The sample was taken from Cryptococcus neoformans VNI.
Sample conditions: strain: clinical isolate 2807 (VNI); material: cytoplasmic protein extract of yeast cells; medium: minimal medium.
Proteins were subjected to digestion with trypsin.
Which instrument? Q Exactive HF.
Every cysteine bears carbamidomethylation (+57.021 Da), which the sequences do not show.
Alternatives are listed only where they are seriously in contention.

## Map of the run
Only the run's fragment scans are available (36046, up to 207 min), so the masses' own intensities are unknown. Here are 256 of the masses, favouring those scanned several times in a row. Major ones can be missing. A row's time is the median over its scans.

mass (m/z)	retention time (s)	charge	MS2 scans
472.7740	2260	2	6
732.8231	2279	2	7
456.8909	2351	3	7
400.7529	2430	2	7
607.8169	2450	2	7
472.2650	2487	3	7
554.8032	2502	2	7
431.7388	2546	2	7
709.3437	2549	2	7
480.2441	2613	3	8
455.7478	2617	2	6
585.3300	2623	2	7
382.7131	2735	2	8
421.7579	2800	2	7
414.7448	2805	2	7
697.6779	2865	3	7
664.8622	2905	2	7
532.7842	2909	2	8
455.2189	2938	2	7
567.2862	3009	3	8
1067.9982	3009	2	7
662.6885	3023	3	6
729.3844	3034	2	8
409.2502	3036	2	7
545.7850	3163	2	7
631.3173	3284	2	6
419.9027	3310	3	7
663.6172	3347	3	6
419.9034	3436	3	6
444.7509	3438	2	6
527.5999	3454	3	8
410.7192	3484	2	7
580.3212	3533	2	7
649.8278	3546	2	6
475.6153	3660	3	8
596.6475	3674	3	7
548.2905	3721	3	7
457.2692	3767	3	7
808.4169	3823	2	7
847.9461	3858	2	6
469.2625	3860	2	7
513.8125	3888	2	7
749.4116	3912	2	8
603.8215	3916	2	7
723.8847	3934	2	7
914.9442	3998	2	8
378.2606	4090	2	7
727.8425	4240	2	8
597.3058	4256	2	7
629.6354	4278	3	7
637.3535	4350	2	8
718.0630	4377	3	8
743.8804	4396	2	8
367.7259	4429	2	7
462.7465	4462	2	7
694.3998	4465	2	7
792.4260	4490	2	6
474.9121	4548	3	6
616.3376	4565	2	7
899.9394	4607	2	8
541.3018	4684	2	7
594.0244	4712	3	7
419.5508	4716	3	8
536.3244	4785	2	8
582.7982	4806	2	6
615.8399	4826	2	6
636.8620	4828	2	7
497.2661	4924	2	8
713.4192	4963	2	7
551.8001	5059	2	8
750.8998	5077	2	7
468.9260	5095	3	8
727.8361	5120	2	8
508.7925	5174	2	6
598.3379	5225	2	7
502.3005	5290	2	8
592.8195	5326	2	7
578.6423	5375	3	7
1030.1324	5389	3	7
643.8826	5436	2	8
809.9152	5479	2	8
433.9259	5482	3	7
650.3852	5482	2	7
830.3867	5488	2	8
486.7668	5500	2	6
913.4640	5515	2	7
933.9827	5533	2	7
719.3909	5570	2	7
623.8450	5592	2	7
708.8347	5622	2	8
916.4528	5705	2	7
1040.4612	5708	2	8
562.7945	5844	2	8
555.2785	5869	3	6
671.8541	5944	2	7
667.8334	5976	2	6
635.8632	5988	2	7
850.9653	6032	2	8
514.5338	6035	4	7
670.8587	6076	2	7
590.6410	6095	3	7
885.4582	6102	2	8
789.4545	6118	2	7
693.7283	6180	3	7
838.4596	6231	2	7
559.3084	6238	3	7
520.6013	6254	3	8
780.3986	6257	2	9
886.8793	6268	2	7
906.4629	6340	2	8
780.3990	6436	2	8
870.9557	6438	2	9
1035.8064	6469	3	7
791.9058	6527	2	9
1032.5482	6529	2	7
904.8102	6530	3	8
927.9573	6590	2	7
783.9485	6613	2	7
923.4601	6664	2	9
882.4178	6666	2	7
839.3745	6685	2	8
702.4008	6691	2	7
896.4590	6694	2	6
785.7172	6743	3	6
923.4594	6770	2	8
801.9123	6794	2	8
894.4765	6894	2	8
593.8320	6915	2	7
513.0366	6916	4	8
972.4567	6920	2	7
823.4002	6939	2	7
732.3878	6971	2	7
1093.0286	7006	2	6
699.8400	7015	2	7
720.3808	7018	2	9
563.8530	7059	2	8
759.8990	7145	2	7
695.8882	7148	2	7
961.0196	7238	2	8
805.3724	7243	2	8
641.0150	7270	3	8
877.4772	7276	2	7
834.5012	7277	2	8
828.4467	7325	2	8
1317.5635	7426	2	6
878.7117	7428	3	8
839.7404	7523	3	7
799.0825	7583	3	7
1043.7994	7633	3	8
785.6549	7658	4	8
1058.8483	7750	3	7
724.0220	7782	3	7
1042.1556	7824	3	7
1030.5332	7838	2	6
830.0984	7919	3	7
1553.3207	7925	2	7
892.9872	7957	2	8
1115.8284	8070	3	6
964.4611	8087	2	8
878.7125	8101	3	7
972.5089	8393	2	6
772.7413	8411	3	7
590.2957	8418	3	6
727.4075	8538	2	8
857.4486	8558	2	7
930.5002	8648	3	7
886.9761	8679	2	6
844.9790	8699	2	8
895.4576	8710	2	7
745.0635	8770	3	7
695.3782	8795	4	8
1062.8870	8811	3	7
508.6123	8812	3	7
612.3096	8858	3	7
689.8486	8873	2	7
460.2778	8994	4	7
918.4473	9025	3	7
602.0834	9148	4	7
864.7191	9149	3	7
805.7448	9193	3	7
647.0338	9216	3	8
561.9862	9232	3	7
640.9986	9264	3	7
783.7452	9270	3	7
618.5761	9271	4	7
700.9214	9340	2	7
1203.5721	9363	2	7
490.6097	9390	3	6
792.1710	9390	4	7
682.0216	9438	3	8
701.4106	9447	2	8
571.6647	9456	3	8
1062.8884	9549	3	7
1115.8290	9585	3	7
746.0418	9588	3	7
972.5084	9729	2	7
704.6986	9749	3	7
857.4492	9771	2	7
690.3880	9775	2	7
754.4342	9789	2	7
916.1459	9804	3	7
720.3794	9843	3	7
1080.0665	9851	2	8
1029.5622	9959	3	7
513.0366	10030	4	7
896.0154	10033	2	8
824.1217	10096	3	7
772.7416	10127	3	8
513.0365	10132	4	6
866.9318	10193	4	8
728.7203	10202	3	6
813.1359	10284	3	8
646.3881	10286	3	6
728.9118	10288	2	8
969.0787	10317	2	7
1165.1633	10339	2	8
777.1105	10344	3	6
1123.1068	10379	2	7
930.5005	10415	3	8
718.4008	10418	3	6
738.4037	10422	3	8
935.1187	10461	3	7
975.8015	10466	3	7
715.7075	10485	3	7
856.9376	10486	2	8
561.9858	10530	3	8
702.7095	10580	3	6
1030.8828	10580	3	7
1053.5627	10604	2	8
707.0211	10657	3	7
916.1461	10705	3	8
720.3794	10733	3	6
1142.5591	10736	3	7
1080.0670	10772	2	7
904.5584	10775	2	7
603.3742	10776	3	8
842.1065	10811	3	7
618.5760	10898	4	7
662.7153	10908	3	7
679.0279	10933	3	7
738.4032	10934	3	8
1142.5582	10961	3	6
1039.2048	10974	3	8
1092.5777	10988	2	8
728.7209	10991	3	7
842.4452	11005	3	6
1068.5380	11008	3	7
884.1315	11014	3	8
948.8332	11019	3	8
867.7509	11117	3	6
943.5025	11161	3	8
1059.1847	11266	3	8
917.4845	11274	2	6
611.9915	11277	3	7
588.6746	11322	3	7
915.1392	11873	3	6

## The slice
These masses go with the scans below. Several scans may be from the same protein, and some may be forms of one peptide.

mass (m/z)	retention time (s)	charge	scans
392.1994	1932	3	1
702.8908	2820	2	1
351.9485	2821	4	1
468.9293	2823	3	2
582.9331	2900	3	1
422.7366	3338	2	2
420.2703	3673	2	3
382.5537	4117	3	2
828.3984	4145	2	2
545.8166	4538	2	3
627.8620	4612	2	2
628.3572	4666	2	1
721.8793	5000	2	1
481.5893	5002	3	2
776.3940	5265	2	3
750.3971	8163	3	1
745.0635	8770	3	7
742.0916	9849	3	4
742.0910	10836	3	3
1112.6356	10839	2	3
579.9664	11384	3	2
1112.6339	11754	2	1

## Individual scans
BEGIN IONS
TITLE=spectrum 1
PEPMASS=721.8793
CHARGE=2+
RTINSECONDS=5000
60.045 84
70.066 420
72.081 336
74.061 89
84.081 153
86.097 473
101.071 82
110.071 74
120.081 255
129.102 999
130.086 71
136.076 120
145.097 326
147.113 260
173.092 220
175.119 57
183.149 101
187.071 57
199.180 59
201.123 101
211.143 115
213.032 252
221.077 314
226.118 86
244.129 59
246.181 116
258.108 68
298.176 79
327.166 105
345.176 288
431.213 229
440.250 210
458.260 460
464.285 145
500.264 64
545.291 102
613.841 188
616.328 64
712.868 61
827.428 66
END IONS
What it could be:
#1 TDKLSAFTDAFVK (prob. 0.99)
Explained peaks: 129.102 is y1-18, 86.097 is immonium L/I, 458.260 is b4, 72.081 is immonium V, 345.176 is b3, 147.113 is y1, 120.081 is immonium F, 440.250 is b4-18, 613.841 is y11^2+, 84.081 is immonium K-17, 464.285 is y4, 246.181 is y2, 327.166 is b3-18, 545.291 is b5, 201.123 is internal LS, 74.061 is a1, 60.045 is immonium S, 130.086 is y1-17, 827.428 is y7, 616.328 is b6, 712.868 is precursor-18^2+, 244.129 is internal DK, 187.071 is internal DA

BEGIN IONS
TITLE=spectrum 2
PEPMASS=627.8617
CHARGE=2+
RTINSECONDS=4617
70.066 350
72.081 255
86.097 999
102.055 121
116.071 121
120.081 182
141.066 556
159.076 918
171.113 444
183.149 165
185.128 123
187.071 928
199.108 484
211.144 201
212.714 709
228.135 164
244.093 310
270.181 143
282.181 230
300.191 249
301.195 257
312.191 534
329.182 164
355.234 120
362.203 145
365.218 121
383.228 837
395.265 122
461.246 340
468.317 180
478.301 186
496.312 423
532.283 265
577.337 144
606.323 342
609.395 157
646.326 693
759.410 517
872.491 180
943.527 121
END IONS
What it could be:
#1 TPLALLNAGASAR (prob. 0.99)
Explained peaks: 86.097 is immonium L/I, 159.076 is internal AS, 383.228 is b4, 646.326 is y7, 141.066 is internal AS-18, 312.191 is b3, 759.410 is y8, 199.108 is b2, 171.113 is a2, 496.312 is b5, 70.066 is immonium P, 461.246 is y5, 532.283 is y6, 282.181 is internal PLA, 211.144 is internal PL, 478.301 is b5-18, 872.491 is y9, 468.317 is a5, 183.149 is internal PL-28, 228.135 is internal LN, 609.395 is b6, 577.337 is y12^2+, 185.128 is internal LA, 395.265 is internal PLAL, 365.218 is b4-18, 943.527 is y10, 355.234 is a4

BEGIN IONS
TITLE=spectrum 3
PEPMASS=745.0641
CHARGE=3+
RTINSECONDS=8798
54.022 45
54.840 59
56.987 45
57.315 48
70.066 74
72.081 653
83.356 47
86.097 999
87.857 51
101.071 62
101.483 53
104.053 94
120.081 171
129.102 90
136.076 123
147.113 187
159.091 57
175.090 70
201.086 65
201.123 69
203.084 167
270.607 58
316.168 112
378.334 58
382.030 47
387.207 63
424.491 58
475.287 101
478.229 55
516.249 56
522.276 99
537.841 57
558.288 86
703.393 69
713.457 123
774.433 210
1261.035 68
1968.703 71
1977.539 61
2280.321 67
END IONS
What it could be:
#1 MAIAESLTNLAASSVADISQIK (prob. 0.90)
Explained peaks: 86.097 is immonium L/I, 72.081 is immonium V, 774.433 is y7, 147.113 is y1, 203.084 is b2, 316.168 is b3, 475.287 is y4, 104.053 is immonium M, 129.102 is y1-18, 175.090 is a2, 201.123 is internal SL, 703.393 is y6, 201.086 is internal AE, 387.207 is b4, 101.071 is immonium Q, 516.249 is b5

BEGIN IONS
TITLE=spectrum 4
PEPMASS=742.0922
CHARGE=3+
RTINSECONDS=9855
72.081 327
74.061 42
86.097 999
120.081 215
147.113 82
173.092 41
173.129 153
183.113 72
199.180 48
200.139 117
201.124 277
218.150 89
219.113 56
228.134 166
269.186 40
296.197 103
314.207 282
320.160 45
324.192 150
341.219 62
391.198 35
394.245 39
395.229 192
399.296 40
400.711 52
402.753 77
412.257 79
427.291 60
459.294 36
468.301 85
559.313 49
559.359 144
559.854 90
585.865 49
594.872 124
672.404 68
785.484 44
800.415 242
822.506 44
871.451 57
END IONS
What it could be:
#1 QVIAPLSLIVTAFAPVDNVEK (prob. 0.90)
Explained peaks: 86.097 is immonium L/I, 72.081 is immonium V, 314.207 is internal LSL, 201.124 is internal LS, 800.415 is y7, 120.081 is immonium F, 395.229 is b4-17, 228.134 is b2, 173.129 is internal LS-28, 324.192 is b3-17, 200.139 is a2, 296.197 is internal LSL-18, 147.113 is y1, 412.257 is b4, 183.113 is internal LS-18, 341.219 is b3, 427.291 is internal LSLI, 871.451 is y8, 219.113 is internal AF, 400.711 is y7^2+, 320.160 is internal TAF, 822.506 is b8, 74.061 is y1^2+, 173.092 is internal TA, 394.245 is b4-18, 391.198 is internal TAFA

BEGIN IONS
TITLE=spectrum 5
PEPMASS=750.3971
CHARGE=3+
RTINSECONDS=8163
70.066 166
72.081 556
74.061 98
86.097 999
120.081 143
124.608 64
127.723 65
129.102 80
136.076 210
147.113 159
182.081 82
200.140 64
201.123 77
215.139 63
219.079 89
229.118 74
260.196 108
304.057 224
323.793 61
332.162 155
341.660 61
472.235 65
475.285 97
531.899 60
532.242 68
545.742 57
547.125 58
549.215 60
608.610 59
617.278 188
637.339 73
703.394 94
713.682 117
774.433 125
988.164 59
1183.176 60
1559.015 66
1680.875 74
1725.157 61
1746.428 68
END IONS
Against scan 3, the neutral mass is about 16.00 Da heavier. The peaks in common include that scan's y1, y4, y6 and y7. Moved by the same mass: scan 3's b2 to 219.079, b3 to 332.162, b5 to 532.242.
What it could be:
#1 M(ox)AIAESLTNLAASSVADISQIK (prob. 0.90)
Explained peaks: 86.097 is immonium L/I, 72.081 is immonium V, 147.113 is y1, 332.162 is b3, 774.433 is y7, 260.196 is y2, 74.061 is y1^2+, 475.285 is y4, 703.394 is y6, 219.079 is b2, 129.102 is y1-18, 201.123 is internal SL, 229.118 is internal DI, 532.242 is b5, 215.139 is internal LT

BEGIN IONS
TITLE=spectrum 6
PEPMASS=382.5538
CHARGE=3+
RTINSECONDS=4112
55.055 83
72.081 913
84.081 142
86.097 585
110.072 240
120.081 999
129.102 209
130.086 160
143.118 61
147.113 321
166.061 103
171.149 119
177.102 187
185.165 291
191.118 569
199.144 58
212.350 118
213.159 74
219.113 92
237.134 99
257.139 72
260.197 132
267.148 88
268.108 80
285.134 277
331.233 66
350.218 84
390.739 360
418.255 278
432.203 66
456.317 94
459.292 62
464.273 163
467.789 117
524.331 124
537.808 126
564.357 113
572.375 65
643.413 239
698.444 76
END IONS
What it could be:
#1 AFFHAIQALK (prob. 0.99)
Explained peaks: 120.081 is immonium F, 86.097 is immonium L/I, 191.118 is a2, 390.739 is y7^2+, 147.113 is y1, 285.134 is internal FH, 110.072 is immonium H, 643.413 is y6, 129.102 is y1-18, 464.273 is y8^2+, 130.086 is y1-17, 84.081 is immonium K-17, 260.197 is y2, 537.808 is y9^2+, 219.113 is b2, 257.139 is internal FH-28, 331.233 is y3, 432.203 is internal FFH, 572.375 is y5, 459.292 is y4

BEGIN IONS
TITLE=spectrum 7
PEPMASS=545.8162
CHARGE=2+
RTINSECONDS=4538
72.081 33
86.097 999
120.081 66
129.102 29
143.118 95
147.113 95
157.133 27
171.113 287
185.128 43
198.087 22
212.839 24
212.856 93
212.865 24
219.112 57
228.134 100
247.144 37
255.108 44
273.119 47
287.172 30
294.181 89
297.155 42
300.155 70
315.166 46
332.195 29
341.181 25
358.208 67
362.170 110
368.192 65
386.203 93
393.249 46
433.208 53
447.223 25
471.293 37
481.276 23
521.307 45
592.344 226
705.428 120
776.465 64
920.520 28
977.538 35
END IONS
What it could be:
#1 LGGSAIAQVFK (prob. 0.99)
Explained peaks: 86.097 is immonium L/I, 171.113 is b2, 592.344 is y5, 705.428 is y6, 228.134 is b3, 147.113 is y1, 143.118 is a2, 386.203 is b5, 294.181 is y2, 358.208 is a5, 120.081 is immonium F, 368.192 is b5-18, 776.465 is y7, 273.119 is internal GGSA, 315.166 is b4, 393.249 is y3, 521.307 is y4, 185.128 is internal AI, 297.155 is b4-18, 247.144 is internal VF, 977.538 is y10, 72.081 is immonium V, 287.172 is a4, 129.102 is y1-18, 920.520 is y9, 157.133 is internal AI-28, 481.276 is b6-18

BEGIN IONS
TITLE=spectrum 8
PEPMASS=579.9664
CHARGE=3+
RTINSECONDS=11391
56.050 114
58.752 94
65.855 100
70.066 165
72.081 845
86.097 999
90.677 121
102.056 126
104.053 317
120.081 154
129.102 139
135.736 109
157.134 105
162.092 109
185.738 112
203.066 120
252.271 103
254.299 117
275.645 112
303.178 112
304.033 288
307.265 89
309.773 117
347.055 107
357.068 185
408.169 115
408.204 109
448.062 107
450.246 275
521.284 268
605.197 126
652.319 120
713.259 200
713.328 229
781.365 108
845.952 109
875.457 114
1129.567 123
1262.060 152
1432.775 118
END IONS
What it could be:
#1 SDGGLLTTLVEMAFAGR (prob. 0.90)
Explained peaks: 86.097 is immonium L/I, 72.081 is immonium V, 104.053 is immonium M, 450.246 is y4, 521.284 is y5, 120.081 is immonium F, 102.056 is immonium E, 652.319 is y6, 203.066 is b2, 303.178 is y3, 781.365 is y7

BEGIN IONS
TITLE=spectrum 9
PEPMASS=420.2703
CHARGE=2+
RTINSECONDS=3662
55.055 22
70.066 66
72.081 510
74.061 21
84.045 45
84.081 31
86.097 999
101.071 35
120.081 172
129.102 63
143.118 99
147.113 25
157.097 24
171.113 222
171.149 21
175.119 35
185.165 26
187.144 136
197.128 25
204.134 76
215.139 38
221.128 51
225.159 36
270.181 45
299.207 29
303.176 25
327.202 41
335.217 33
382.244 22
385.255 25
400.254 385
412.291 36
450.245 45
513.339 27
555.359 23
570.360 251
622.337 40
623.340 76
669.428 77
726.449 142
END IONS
What it could be:
#1 LGVGIPVGK (prob. 0.99)
Explained peaks: 86.097 is immonium L/I, 72.081 is immonium V, 400.254 is y4, 570.360 is y6, 171.113 is b2, 726.449 is y8, 143.118 is a2, 669.428 is y7, 204.134 is y2, 70.066 is immonium P, 129.102 is y1-18, 270.181 is b3, 327.202 is b4, 335.217 is y7^2+, 84.081 is immonium K-17, 299.207 is a4, 513.339 is y5, 197.128 is internal PV, 147.113 is y1, 157.097 is internal GV, 382.244 is y4-18

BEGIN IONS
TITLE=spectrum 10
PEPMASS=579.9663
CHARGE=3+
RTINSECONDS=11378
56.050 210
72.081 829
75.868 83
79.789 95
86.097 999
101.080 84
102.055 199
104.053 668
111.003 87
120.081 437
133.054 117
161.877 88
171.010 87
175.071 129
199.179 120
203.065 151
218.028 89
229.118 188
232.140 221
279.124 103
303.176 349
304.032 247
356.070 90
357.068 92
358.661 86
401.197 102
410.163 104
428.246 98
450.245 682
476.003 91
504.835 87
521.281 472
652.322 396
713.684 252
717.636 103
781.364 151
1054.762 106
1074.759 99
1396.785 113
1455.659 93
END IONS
Same precursor as scan 8 and at about the same time. The peaks in common include that scan's b2, y3, y4, y5, y6 and y7.
What it could be:
#1 SDGGLLTTLVEMAFAGR (prob. 0.90)
Explained peaks: 86.097 is immonium L/I, 72.081 is immonium V, 450.245 is y4, 104.053 is immonium M, 521.281 is y5, 120.081 is immonium F, 652.322 is y6, 303.176 is y3, 232.140 is y2, 102.055 is immonium E, 229.118 is internal VE, 203.065 is b2, 781.364 is y7, 175.071 is a2

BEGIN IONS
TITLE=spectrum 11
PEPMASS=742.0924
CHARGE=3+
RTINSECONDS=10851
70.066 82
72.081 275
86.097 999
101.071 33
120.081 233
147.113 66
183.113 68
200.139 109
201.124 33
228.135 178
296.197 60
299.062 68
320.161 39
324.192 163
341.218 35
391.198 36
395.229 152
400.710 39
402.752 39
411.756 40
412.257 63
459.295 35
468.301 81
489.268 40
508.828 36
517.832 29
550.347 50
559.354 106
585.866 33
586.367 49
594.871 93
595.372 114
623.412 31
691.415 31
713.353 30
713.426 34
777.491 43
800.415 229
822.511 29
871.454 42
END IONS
Same precursor as scan 4, but 17 min later. Shared peaks include scan 4's b2, b3, b4, b8, y1, y7, y7^2+ and y8.
What it could be:
#1 QVIAPLSLIVTAFAPVDNVEK (prob. 0.90)
Explained peaks: 86.097 is immonium L/I, 72.081 is immonium V, 120.081 is immonium F, 800.415 is y7, 228.135 is b2, 324.192 is b3-17, 395.229 is b4-17, 200.139 is a2, 70.066 is immonium P, 183.113 is internal LS-18, 147.113 is y1, 412.257 is b4, 871.454 is y8, 489.268 is y4, 400.710 is y7^2+, 320.161 is internal TAF, 391.198 is internal TAFA, 341.218 is b3, 201.124 is internal LS, 101.071 is a1, 623.412 is internal PLSLIV, 691.415 is b7-18, 822.511 is b8

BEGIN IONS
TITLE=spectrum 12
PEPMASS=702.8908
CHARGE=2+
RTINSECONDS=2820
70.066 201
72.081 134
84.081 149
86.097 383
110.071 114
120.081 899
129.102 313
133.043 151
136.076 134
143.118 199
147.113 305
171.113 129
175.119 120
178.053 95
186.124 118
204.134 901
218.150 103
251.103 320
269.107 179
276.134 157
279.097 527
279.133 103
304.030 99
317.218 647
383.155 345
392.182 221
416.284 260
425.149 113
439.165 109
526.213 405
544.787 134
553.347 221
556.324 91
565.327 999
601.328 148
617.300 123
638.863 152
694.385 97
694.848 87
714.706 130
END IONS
What it could be:
#1 AGFPTQHIHVIGK (prob. 0.99)
Explained peaks: 565.327 is y10^2+, 204.134 is y2, 120.081 is immonium F, 317.218 is y3, 86.097 is immonium L/I, 129.102 is y1-18, 147.113 is y1, 416.284 is y4, 553.347 is y5, 70.066 is immonium P, 143.118 is internal IG-28, 276.134 is b3, 638.863 is y11^2+, 84.081 is immonium K-17, 601.328 is b11^2+, 544.787 is b10^2+, 72.081 is immonium V, 171.113 is internal IG, 186.124 is y2-18, 110.071 is immonium H, 556.324 is y10-18^2+

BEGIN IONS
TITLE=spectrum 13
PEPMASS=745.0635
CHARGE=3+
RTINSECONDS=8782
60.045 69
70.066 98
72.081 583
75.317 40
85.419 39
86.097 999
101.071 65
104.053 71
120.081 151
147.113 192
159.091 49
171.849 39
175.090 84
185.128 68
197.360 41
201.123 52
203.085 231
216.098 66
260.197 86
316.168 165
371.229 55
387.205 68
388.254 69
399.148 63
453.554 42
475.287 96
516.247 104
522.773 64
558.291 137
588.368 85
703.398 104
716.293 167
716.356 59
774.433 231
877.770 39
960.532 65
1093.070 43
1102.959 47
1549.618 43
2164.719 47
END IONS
Same precursor as scan 3 and at about the same time. The peaks in common include scan 3's b2, b3, b4, b5, y1, y4, y6 and y7.
What it could be:
#1 MAIAESLTNLAASSVADISQIK (prob. 0.99)
Explained peaks: 86.097 is immonium L/I, 72.081 is immonium V, 203.085 is b2, 774.433 is y7, 147.113 is y1, 316.168 is b3, 516.247 is b5, 703.398 is y6, 475.287 is y4, 260.197 is y2, 588.368 is y5, 175.090 is a2, 104.053 is immonium M, 60.045 is immonium S, 388.254 is y3, 387.205 is b4, 185.128 is internal AI, 216.098 is internal TN, 101.071 is immonium Q, 960.532 is y9, 716.356 is b7, 371.229 is y3-17, 201.123 is internal SL

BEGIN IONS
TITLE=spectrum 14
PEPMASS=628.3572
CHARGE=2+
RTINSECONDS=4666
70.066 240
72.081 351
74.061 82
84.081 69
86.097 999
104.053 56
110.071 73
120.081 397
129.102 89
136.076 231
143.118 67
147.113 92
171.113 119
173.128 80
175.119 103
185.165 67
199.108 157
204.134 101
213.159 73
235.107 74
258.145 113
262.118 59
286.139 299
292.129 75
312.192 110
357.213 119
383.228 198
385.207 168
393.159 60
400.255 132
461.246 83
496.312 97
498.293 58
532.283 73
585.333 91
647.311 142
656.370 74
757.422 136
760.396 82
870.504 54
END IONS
Relative to scan 2, the neutral mass is about 0.99 Da heavier. Shared peaks include that scan's b2, b3, b4, b5, y5 and y6. Moved by the same mass: that scan's y7 to 647.311, y8 to 760.396.
What it could be:
#1 TPLALLN(deam)AGASAR (prob. 0.90)
Explained peaks: 86.097 is immonium L/I, 70.066 is immonium P, 383.228 is b4, 199.108 is b2, 647.311 is y7, 171.113 is a2, 312.192 is b3, 175.119 is y1, 496.312 is b5, 461.246 is y5, 760.396 is y8, 74.061 is a1, 532.283 is y6

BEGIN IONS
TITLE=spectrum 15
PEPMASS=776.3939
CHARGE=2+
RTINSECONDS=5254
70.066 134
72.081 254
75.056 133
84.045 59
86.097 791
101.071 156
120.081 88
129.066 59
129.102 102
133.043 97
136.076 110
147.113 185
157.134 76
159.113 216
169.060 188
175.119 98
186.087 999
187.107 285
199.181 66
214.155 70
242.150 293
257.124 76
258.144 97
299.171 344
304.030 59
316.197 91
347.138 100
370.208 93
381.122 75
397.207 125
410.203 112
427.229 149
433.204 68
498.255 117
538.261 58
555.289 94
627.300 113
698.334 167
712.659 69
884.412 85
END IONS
What it could be:
#1 GQLQQLWAETSYK (prob. 0.99)
Explained peaks: 186.087 is b2, 86.097 is immonium L/I, 299.171 is b3, 242.150 is internal QL, 169.060 is b2-17, 147.113 is y1, 698.334 is y6, 101.071 is immonium Q, 427.229 is b4, 397.207 is y3, 498.255 is y4, 627.300 is y5, 410.203 is b4-17, 136.076 is immonium Y, 129.102 is y1-18, 555.289 is b5, 370.208 is internal QLQ, 884.412 is y7, 257.124 is internal QQ, 214.155 is internal QL-28, 84.045 is immonium E-18, 538.261 is b5-17

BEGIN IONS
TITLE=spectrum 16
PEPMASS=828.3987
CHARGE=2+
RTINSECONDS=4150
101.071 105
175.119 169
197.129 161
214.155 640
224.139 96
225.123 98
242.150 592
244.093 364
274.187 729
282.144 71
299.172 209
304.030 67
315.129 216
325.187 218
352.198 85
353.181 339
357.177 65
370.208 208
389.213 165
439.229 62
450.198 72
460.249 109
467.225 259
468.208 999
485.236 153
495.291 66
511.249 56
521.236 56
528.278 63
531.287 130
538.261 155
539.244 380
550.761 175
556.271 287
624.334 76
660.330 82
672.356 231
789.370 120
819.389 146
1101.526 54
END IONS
What it could be:
#1 QLGADAPDVEEAADVR (prob. 0.99)
Explained peaks: 468.208 is b5-17, 274.187 is y2, 214.155 is a2, 242.150 is b2, 539.244 is b6-17, 244.093 is internal GAD, 353.181 is b4-17, 556.271 is b6, 467.225 is b5-18, 315.129 is internal GADA, 299.172 is b3, 370.208 is b4, 550.761 is y10^2+, 175.119 is y1, 389.213 is y3, 538.261 is b6-18, 485.236 is b5, 819.389 is precursor-18^2+, 531.287 is y5, 789.370 is y7, 460.249 is y4, 101.071 is a1, 225.123 is b2-17, 224.139 is b2-18, 352.198 is b4-18, 660.330 is y6, 282.144 is b3-17, 357.177 is internal LGAD, 528.278 is a6

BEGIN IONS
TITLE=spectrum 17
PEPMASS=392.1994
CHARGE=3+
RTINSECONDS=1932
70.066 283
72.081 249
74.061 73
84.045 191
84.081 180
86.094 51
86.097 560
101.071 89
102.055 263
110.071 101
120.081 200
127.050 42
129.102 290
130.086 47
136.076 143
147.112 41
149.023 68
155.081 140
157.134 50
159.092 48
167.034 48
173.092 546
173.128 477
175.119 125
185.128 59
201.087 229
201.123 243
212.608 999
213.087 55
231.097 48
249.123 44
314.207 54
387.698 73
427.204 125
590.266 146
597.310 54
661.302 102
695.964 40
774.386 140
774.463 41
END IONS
What it could be:
#1 AETVLAYHDR (prob. 0.99)
Explained peaks: 86.097 is immonium L/I, 173.092 is a2, 102.055 is immonium E, 72.081 is immonium V, 201.087 is b2, 84.045 is immonium E-18, 590.266 is y4, 136.076 is immonium Y, 774.386 is y6, 427.204 is y3, 175.119 is y1, 661.302 is y5, 110.071 is immonium H, 74.061 is immonium T, 387.698 is y6^2+, 314.207 is internal TVL

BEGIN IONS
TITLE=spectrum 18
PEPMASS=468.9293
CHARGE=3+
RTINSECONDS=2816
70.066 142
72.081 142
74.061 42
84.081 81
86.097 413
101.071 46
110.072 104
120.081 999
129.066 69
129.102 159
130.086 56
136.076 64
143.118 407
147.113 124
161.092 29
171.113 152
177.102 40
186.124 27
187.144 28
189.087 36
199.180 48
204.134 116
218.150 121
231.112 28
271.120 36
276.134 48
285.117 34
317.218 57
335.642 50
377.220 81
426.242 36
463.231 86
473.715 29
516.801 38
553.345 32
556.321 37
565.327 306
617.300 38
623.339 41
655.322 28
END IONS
Same neutral mass as scan 12, in a different charge state and at about the same time. The peaks in common include that scan's b3, y1, y2, y3, y5 and y10^2+.
What it could be:
#1 AGFPTQHIHVIGK (prob. 0.99)
Explained peaks: 120.081 is immonium F, 86.097 is immonium L/I, 143.118 is internal IG-28, 565.327 is y10^2+, 129.102 is y1-18, 171.113 is internal IG, 72.081 is immonium V, 70.066 is immonium P, 147.113 is y1, 204.134 is y2, 110.072 is immonium H, 84.081 is immonium K-17, 377.220 is y10^3+, 129.066 is b2, 317.218 is y3, 130.086 is y1-17, 276.134 is b3, 101.071 is a2, 74.061 is y1^2+, 516.801 is y9^2+, 556.321 is y10-18^2+, 426.242 is y11^3+, 553.345 is y5, 186.124 is y2-18

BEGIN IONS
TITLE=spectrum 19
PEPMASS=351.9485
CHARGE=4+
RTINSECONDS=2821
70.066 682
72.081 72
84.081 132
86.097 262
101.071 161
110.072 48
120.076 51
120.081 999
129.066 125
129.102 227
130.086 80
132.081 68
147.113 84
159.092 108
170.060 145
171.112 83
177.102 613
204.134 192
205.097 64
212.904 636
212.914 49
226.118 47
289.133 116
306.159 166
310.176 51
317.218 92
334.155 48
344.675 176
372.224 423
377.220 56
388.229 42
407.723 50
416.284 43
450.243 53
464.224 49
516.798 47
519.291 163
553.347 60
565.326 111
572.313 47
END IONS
The same neutral mass as scan 18, in a different charge state and at about the same time. Recurring here: that scan's b2, y1, y2, y3, y5, y9^2+, y10^2+ and y10^3+.
What it could be:
#1 AGFPTQHIHVIGK (prob. 0.99)
Explained peaks: 120.081 is immonium F, 70.066 is immonium P, 177.102 is internal GF-28, 86.097 is immonium L/I, 129.102 is y1-18, 204.134 is y2, 101.071 is a2, 84.081 is immonium K-17, 129.066 is b2, 565.326 is y10^2+, 317.218 is y3, 147.113 is y1, 171.112 is internal IG, 130.086 is y1-17, 72.081 is immonium V, 205.097 is internal GF, 553.347 is y5, 377.220 is y10^3+, 464.224 is internal PTQH, 110.072 is immonium H, 516.798 is y9^2+, 416.284 is y4

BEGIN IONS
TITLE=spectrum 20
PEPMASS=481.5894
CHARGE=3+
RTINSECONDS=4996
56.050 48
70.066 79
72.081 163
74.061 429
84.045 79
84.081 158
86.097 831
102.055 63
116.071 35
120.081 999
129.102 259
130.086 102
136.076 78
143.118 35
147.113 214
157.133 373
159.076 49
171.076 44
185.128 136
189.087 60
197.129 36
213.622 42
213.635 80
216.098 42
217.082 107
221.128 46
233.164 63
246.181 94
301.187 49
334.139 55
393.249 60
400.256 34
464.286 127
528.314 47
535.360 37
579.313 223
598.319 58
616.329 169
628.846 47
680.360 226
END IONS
The same neutral mass as scan 1, at another charge and at about the same time. Shared peaks include that scan's b6, y1, y2 and y4.
What it could be:
#1 TDKLSAFTDAFVK (prob. 0.99)
Explained peaks: 120.081 is immonium F, 86.097 is immonium L/I, 74.061 is y1^2+, 129.102 is y1-18, 680.360 is y6, 579.313 is y5, 147.113 is y1, 616.329 is b6, 72.081 is immonium V, 84.081 is immonium K-17, 464.286 is y4, 217.082 is b2, 130.086 is y1-17, 246.181 is y2, 189.087 is a2, 393.249 is y3, 598.319 is b6-18, 334.139 is internal DAF, 159.076 is internal SA, 197.129 is y3^2+, 400.256 is internal KLSA

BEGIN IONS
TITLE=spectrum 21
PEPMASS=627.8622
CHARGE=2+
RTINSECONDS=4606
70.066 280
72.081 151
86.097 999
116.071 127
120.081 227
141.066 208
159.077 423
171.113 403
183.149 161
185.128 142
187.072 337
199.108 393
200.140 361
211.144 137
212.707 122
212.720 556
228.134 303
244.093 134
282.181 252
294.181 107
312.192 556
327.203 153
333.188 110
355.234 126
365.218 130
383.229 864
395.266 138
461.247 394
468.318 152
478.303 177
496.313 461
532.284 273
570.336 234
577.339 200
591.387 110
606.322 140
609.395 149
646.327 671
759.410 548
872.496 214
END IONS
Same precursor as scan 2 and at about the same time. The peaks in common include that scan's b5, b6, y5, y6, y7, y8, y9 and y12^2+.
What it could be:
#1 TPLALLNAGASAR (prob. 0.99)
Explained peaks: 86.097 is immonium L/I, 383.229 is b4, 646.327 is y7, 312.192 is b3, 759.410 is y8, 496.313 is b5, 159.077 is internal AS, 171.113 is a2, 461.247 is y5, 199.108 is b2, 200.140 is internal LN-28, 228.134 is internal LN, 70.066 is immonium P, 532.284 is y6, 282.181 is internal PLA, 872.496 is y9, 141.066 is internal AS-18, 577.339 is y12^2+, 478.303 is b5-18, 183.149 is internal PL-28, 468.318 is a5, 609.395 is b6, 185.128 is internal LA, 395.266 is internal PLAL, 211.144 is internal PL, 365.218 is b4-18, 355.234 is a4, 333.188 is y3, 591.387 is b6-18, 294.181 is b3-18

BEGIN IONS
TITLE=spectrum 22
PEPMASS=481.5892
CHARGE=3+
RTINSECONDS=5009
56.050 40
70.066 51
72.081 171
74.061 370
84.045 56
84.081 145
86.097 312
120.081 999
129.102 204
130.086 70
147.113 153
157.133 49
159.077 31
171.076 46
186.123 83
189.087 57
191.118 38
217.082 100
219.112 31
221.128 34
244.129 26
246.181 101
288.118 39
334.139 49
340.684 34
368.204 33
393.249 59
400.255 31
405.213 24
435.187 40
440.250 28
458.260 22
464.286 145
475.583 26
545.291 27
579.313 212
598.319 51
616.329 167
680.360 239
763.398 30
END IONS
Same precursor as scan 20 and at about the same time. Recurring here: scan 20's b6, y1, y1^2+, y2, y3, y4, y5 and y6.
What it could be:
#1 TDKLSAFTDAFVK (prob. 0.99)
Explained peaks: 120.081 is immonium F, 74.061 is y1^2+, 86.097 is immonium L/I, 680.360 is y6, 579.313 is y5, 129.102 is y1-18, 72.081 is immonium V, 616.329 is b6, 147.113 is y1, 84.081 is immonium K-17, 464.286 is y4, 246.181 is y2, 217.082 is b2, 130.086 is y1-17, 393.249 is y3, 189.087 is a2, 598.319 is b6-18, 334.139 is internal DAF, 435.187 is internal AFTD, 288.118 is internal TDA, 191.118 is internal AF-28, 340.684 is y6^2+, 159.077 is internal SA, 400.255 is internal KLSA, 219.112 is internal AF, 763.398 is b7, 440.250 is b4-18, 545.291 is b5, 475.583 is precursor-18^3+, 244.129 is internal DK, 405.213 is y7-18^2+, 458.260 is b4

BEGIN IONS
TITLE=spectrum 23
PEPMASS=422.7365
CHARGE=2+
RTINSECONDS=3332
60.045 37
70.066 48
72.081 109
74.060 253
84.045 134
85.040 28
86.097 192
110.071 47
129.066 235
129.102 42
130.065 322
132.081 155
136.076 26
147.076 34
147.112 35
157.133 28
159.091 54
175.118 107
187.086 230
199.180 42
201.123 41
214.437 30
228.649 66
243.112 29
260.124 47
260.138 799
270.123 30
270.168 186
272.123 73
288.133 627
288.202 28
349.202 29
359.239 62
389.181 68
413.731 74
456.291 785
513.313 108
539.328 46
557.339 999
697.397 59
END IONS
What it could be:
#1 TWTPALR (prob. 0.99)
Explained peaks: 557.339 is y5, 260.138 is a2, 456.291 is y4, 288.133 is b2, 74.060 is a1, 86.097 is immonium L/I, 270.168 is y5-18^2+, 175.118 is y1, 413.731 is precursor-18^2+, 389.181 is b3, 228.649 is y4^2+, 359.239 is y3, 159.091 is immonium W, 70.066 is immonium P, 539.328 is y5-18, 270.123 is b2-18, 288.202 is y2

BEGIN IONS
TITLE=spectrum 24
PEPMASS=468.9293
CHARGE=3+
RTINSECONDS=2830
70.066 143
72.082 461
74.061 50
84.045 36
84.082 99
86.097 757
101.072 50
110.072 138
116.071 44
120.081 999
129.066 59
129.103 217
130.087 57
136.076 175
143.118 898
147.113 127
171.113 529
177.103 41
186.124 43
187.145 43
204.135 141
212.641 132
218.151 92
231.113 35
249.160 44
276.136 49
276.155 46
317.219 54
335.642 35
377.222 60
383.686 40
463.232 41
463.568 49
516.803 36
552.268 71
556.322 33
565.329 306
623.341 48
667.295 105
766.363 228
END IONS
Same precursor as scan 18 and at about the same time. The peaks in common include that scan's b3, y1, y1^2+, y2, y3, y9^2+, y10^2+ and y10^3+.
What it could be:
#1 AGFPTQHIHVIGK (prob. 0.99)
Explained peaks: 120.081 is immonium F, 143.118 is internal IG-28, 86.097 is immonium L/I, 171.113 is internal IG, 72.082 is immonium V, 565.329 is y10^2+, 129.103 is y1-18, 70.066 is immonium P, 204.135 is y2, 110.072 is immonium H, 147.113 is y1, 84.082 is immonium K-17, 377.222 is y10^3+, 129.066 is b2, 130.087 is y1-17, 317.219 is y3, 101.072 is a2, 74.061 is y1^2+, 276.136 is b3, 186.124 is y2-18, 84.045 is immonium Q-17, 516.803 is y9^2+, 556.322 is y10-18^2+

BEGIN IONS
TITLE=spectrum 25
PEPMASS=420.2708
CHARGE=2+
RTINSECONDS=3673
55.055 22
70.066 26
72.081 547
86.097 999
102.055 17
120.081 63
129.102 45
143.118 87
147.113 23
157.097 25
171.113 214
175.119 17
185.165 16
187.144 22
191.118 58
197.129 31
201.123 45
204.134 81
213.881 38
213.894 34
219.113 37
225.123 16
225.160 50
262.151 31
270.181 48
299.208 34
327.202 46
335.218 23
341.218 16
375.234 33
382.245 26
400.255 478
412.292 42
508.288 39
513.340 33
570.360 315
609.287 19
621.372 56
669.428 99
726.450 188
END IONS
The same precursor as scan 9 and at about the same time. The peaks in common include scan 9's y1, y2, y4, y5, y6, y7, y7^2+ and y8.
What it could be:
#1 LGVGIPVGK (prob. 0.99)
Explained peaks: 86.097 is immonium L/I, 72.081 is immonium V, 400.255 is y4, 570.360 is y6, 171.113 is b2, 726.450 is y8, 669.428 is y7, 143.118 is a2, 204.134 is y2, 270.181 is b3, 327.202 is b4, 129.102 is y1-18, 299.208 is a4, 513.340 is y5, 197.129 is internal PV, 70.066 is immonium P, 382.245 is y4-18, 157.097 is internal GV, 147.113 is y1, 335.218 is y7^2+

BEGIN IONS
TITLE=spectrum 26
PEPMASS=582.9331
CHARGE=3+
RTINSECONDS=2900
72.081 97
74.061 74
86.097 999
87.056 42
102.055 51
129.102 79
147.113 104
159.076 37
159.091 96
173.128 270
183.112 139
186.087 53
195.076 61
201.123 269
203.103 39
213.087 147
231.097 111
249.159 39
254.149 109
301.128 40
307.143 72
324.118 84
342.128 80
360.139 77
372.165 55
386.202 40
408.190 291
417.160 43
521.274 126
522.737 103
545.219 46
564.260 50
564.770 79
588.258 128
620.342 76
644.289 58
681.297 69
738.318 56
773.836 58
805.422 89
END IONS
What it could be:
#1 LSANWMSAANHSGEGSK (prob. 0.99)
Explained peaks: 86.097 is immonium L/I, 173.128 is a2, 201.123 is b2, 183.112 is b2-18, 588.258 is y12^2+, 254.149 is b3-18, 147.113 is y1, 522.737 is y11^2+, 159.091 is immonium W, 129.102 is y1-18, 74.061 is y1^2+, 681.297 is y13^2+, 773.836 is y15^2+, 738.318 is y14^2+, 372.165 is internal ANW, 186.087 is internal AN, 102.055 is immonium E, 564.260 is y6, 87.056 is immonium N, 386.202 is b4, 301.128 is internal NW, 159.076 is internal SA

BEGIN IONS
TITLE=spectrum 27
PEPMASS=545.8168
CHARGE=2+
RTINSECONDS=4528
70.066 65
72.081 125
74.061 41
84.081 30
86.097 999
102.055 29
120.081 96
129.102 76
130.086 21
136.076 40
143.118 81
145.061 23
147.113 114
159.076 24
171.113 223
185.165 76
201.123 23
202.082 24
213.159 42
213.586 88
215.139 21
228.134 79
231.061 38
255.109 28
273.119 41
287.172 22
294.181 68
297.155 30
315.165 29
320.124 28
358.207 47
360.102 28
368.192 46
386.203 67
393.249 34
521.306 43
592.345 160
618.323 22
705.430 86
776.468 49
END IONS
The same precursor as scan 7 and at about the same time. Recurring here: scan 7's b5, y1, y2, y3, y4, y5, y6 and y7.
What it could be:
#1 LGGSAIAQVFK (prob. 0.99)
Explained peaks: 86.097 is immonium L/I, 171.113 is b2, 592.345 is y5, 72.081 is immonium V, 147.113 is y1, 120.081 is immonium F, 705.430 is y6, 143.118 is a2, 228.134 is b3, 129.102 is y1-18, 294.181 is y2, 386.203 is b5, 776.468 is y7, 358.207 is a5, 368.192 is b5-18, 521.306 is y4, 273.119 is internal GGSA, 393.249 is y3, 297.155 is b4-18, 84.081 is immonium K-17, 315.165 is b4, 159.076 is internal SA, 202.082 is internal GGS, 145.061 is internal GS, 287.172 is a4, 130.086 is y1-17

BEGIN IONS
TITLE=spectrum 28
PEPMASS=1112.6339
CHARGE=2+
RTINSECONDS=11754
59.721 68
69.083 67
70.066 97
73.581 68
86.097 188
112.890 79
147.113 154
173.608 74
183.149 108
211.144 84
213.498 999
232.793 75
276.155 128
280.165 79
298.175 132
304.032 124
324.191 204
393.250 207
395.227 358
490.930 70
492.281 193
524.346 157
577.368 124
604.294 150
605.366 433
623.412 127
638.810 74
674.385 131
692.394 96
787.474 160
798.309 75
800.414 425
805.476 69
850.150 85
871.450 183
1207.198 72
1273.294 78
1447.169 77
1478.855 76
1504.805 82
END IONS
Same neutral mass as scan 4, in a different charge state, but 32 min later. The peaks in common include that scan's y1, y7 and y8.
What it could be:
#1 QVIAPLSLIVTAFAPVDNVEK (prob. 0.90)
Explained peaks: 605.366 is b6-17, 800.414 is y7, 395.227 is b4-17, 324.191 is b3-17, 492.281 is b5-17, 86.097 is immonium L/I, 871.450 is y8, 524.346 is internal PLSLI, 147.113 is y1, 604.294 is y5, 298.175 is internal PLS, 276.155 is y2, 623.412 is internal PLSLIV, 183.149 is internal PL-28, 70.066 is immonium P, 692.394 is b7-17, 211.144 is internal PL, 280.165 is internal PLS-18, 805.476 is b8-17

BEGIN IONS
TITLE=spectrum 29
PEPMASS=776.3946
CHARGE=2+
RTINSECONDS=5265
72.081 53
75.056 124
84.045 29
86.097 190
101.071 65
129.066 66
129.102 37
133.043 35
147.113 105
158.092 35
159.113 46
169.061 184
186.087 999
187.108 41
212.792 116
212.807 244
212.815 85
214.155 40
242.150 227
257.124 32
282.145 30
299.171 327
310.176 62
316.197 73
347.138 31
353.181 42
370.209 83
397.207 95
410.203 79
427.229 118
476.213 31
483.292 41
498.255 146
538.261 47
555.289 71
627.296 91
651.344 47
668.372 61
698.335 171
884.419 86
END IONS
Same precursor as scan 15 and at about the same time. Shared peaks include that scan's b4, b5, y1, y3, y4, y5, y6 and y7.
What it could be:
#1 GQLQQLWAETSYK (prob. 0.99)
Explained peaks: 186.087 is b2, 299.171 is b3, 242.150 is internal QL, 86.097 is immonium L/I, 169.061 is b2-17, 698.335 is y6, 498.255 is y4, 427.229 is b4, 147.113 is y1, 397.207 is y3, 627.296 is y5, 884.419 is y7, 370.209 is internal QLQ, 410.203 is b4-17, 555.289 is b5, 101.071 is immonium Q, 310.176 is y2, 668.372 is b6, 538.261 is b5-17, 651.344 is b6-17, 483.292 is internal LQQL, 214.155 is internal QL-28, 129.102 is y1-18, 158.092 is a2, 257.124 is internal QQ, 282.145 is b3-17, 84.045 is immonium E-18

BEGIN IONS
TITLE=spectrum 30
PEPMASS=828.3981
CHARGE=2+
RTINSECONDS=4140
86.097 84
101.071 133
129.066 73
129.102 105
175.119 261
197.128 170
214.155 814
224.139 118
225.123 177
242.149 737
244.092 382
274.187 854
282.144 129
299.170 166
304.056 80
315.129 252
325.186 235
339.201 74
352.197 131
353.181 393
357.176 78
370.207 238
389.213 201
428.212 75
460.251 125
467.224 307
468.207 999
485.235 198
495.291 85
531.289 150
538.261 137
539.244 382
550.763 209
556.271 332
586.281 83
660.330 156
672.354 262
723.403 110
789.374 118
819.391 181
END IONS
Same precursor as scan 16 and at about the same time. Shared peaks include scan 16's y1, y2, y3, y4, y5, y6, y7 and y10^2+.
What it could be:
#1 QLGADAPDVEEAADVR (prob. 0.99)
Explained peaks: 468.207 is b5-17, 274.187 is y2, 214.155 is a2, 242.149 is b2, 353.181 is b4-17, 539.244 is b6-17, 244.092 is internal GAD, 556.271 is b6, 467.224 is b5-18, 175.119 is y1, 315.129 is internal GADA, 370.207 is b4, 550.763 is y10^2+, 389.213 is y3, 485.235 is b5, 819.391 is precursor-18^2+, 225.123 is b2-17, 299.170 is b3, 660.330 is y6, 531.289 is y5, 538.261 is b6-18, 101.071 is a1, 352.197 is b4-18, 282.144 is b3-17, 460.251 is y4, 224.139 is b2-18, 789.374 is y7, 86.097 is immonium L/I, 586.281 is y11^2+, 357.176 is internal LGAD, 129.066 is internal GA

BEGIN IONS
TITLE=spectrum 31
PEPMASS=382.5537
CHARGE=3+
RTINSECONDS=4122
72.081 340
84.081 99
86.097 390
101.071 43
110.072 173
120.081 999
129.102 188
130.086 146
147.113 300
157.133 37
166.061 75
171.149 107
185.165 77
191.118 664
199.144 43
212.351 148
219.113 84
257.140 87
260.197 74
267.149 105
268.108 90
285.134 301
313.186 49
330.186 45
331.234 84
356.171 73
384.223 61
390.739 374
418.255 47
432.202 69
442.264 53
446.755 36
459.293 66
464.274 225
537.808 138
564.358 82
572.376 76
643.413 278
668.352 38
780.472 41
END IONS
The same precursor as scan 6 and at about the same time. Recurring here: that scan's y2, y3, y4, y5, y6, y7^2+, y8^2+ and y9^2+.
What it could be:
#1 AFFHAIQALK (prob. 0.99)
Explained peaks: 120.081 is immonium F, 191.118 is a2, 86.097 is immonium L/I, 390.739 is y7^2+, 285.134 is internal FH, 147.113 is y1, 643.413 is y6, 464.274 is y8^2+, 129.102 is y1-18, 110.072 is immonium H, 130.086 is y1-17, 537.808 is y9^2+, 84.081 is immonium K-17, 257.140 is internal FH-28, 219.113 is b2, 331.234 is y3, 572.376 is y5, 260.197 is y2, 356.171 is internal FHA, 432.202 is internal FFH, 459.293 is y4, 384.223 is internal AIQA, 442.264 is y4-17, 313.186 is internal AIQ, 101.071 is immonium Q, 780.472 is y7

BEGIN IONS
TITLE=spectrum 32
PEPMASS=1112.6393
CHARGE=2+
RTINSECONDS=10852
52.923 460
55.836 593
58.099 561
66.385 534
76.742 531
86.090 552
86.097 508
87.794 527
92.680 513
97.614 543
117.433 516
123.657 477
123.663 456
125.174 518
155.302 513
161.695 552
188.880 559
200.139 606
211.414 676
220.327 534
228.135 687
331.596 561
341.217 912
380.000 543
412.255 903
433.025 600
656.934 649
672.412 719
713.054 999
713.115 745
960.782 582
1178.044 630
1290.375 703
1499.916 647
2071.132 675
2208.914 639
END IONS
Same neutral mass as scan 11, in a different charge state and at about the same time. Recurring here: scan 11's b2, b3 and b4.
What it could be:
#1 QVIAPLSLIVTAFAPVDNVEK (prob. 0.60)
Explained peaks: 341.217 is b3, 412.255 is b4, 228.135 is b2, 200.139 is a2, 86.097 is immonium L/I

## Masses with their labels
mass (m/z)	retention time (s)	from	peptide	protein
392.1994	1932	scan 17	AETVLAYHDR	Phosphoribosylformylglycinamidine synthase (J9VWG3)
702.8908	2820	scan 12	AGFPTQHIHVIGK	Phosphoribosylformylglycinamidine synthase (J9VWG3)
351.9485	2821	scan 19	AGFPTQHIHVIGK	Phosphoribosylformylglycinamidine synthase (J9VWG3)
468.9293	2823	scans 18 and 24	AGFPTQHIHVIGK	Phosphoribosylformylglycinamidine synthase (J9VWG3)
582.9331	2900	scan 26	LSANWMSAANHSGEGSK	Phosphoribosylformylglycinamidine synthase (J9VWG3)
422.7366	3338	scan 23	TWTPALR	Phosphoribosylformylglycinamidine synthase (J9VWG3)
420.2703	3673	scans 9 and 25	LGVGIPVGK	Phosphoribosylformylglycinamidine synthase (J9VWG3)
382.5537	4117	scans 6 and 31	AFFHAIQALK	Phosphoribosylformylglycinamidine synthase (J9VWG3)
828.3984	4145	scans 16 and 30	QLGADAPDVEEAADVR	Phosphoribosylformylglycinamidine synthase (J9VWG3)
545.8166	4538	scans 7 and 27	LGGSAIAQVFK	Phosphoribosylformylglycinamidine synthase (J9VWG3)
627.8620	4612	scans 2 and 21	TPLALLNAGASAR	Phosphoribosylformylglycinamidine synthase (J9VWG3)
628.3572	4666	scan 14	TPLALLN(deam)AGASAR	Phosphoribosylformylglycinamidine synthase (J9VWG3)
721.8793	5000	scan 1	TDKLSAFTDAFVK	Phosphoribosylformylglycinamidine synthase (J9VWG3)
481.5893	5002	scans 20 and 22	TDKLSAFTDAFVK	Phosphoribosylformylglycinamidine synthase (J9VWG3)
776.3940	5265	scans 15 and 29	GQLQQLWAETSYK	Phosphoribosylformylglycinamidine synthase (J9VWG3)
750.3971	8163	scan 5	M(ox)AIAESLTNLAASSVADISQIK	Phosphoribosylformylglycinamidine synthase (J9VWG3)
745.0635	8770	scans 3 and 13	MAIAESLTNLAASSVADISQIK	Phosphoribosylformylglycinamidine synthase (J9VWG3)
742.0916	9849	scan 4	QVIAPLSLIVTAFAPVDNVEK	Phosphoribosylformylglycinamidine synthase (J9VWG3)
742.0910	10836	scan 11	QVIAPLSLIVTAFAPVDNVEK	Phosphoribosylformylglycinamidine synthase (J9VWG3)
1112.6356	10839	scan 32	QVIAPLSLIVTAFAPVDNVEK (uncertain)	Phosphoribosylformylglycinamidine synthase (J9VWG3), if the peptide is right
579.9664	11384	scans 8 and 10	SDGGLLTTLVEMAFAGR	Phosphoribosylformylglycinamidine synthase (J9VWG3)
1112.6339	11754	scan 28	QVIAPLSLIVTAFAPVDNVEK	Phosphoribosylformylglycinamidine synthase (J9VWG3)

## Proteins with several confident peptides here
- Scans 1, 2, 3, 4, 5, 6, 7, 8, 9, 10, 11, 12, 13, 14, 15, 16, 17, 18, 19, 20, 21, 22, 23, 24, 25, 26, 27, 28, 29, 30 and 31: 14 peptides of Phosphoribosylformylglycinamidine synthase (CNAG_04192, J9VWG3). These scans cover residues 744-795, 811-819, 837-864, 884-920, 922-948, 981-1006 and 1030-1042 of its 1355 residues. Scan 32 may belong here too.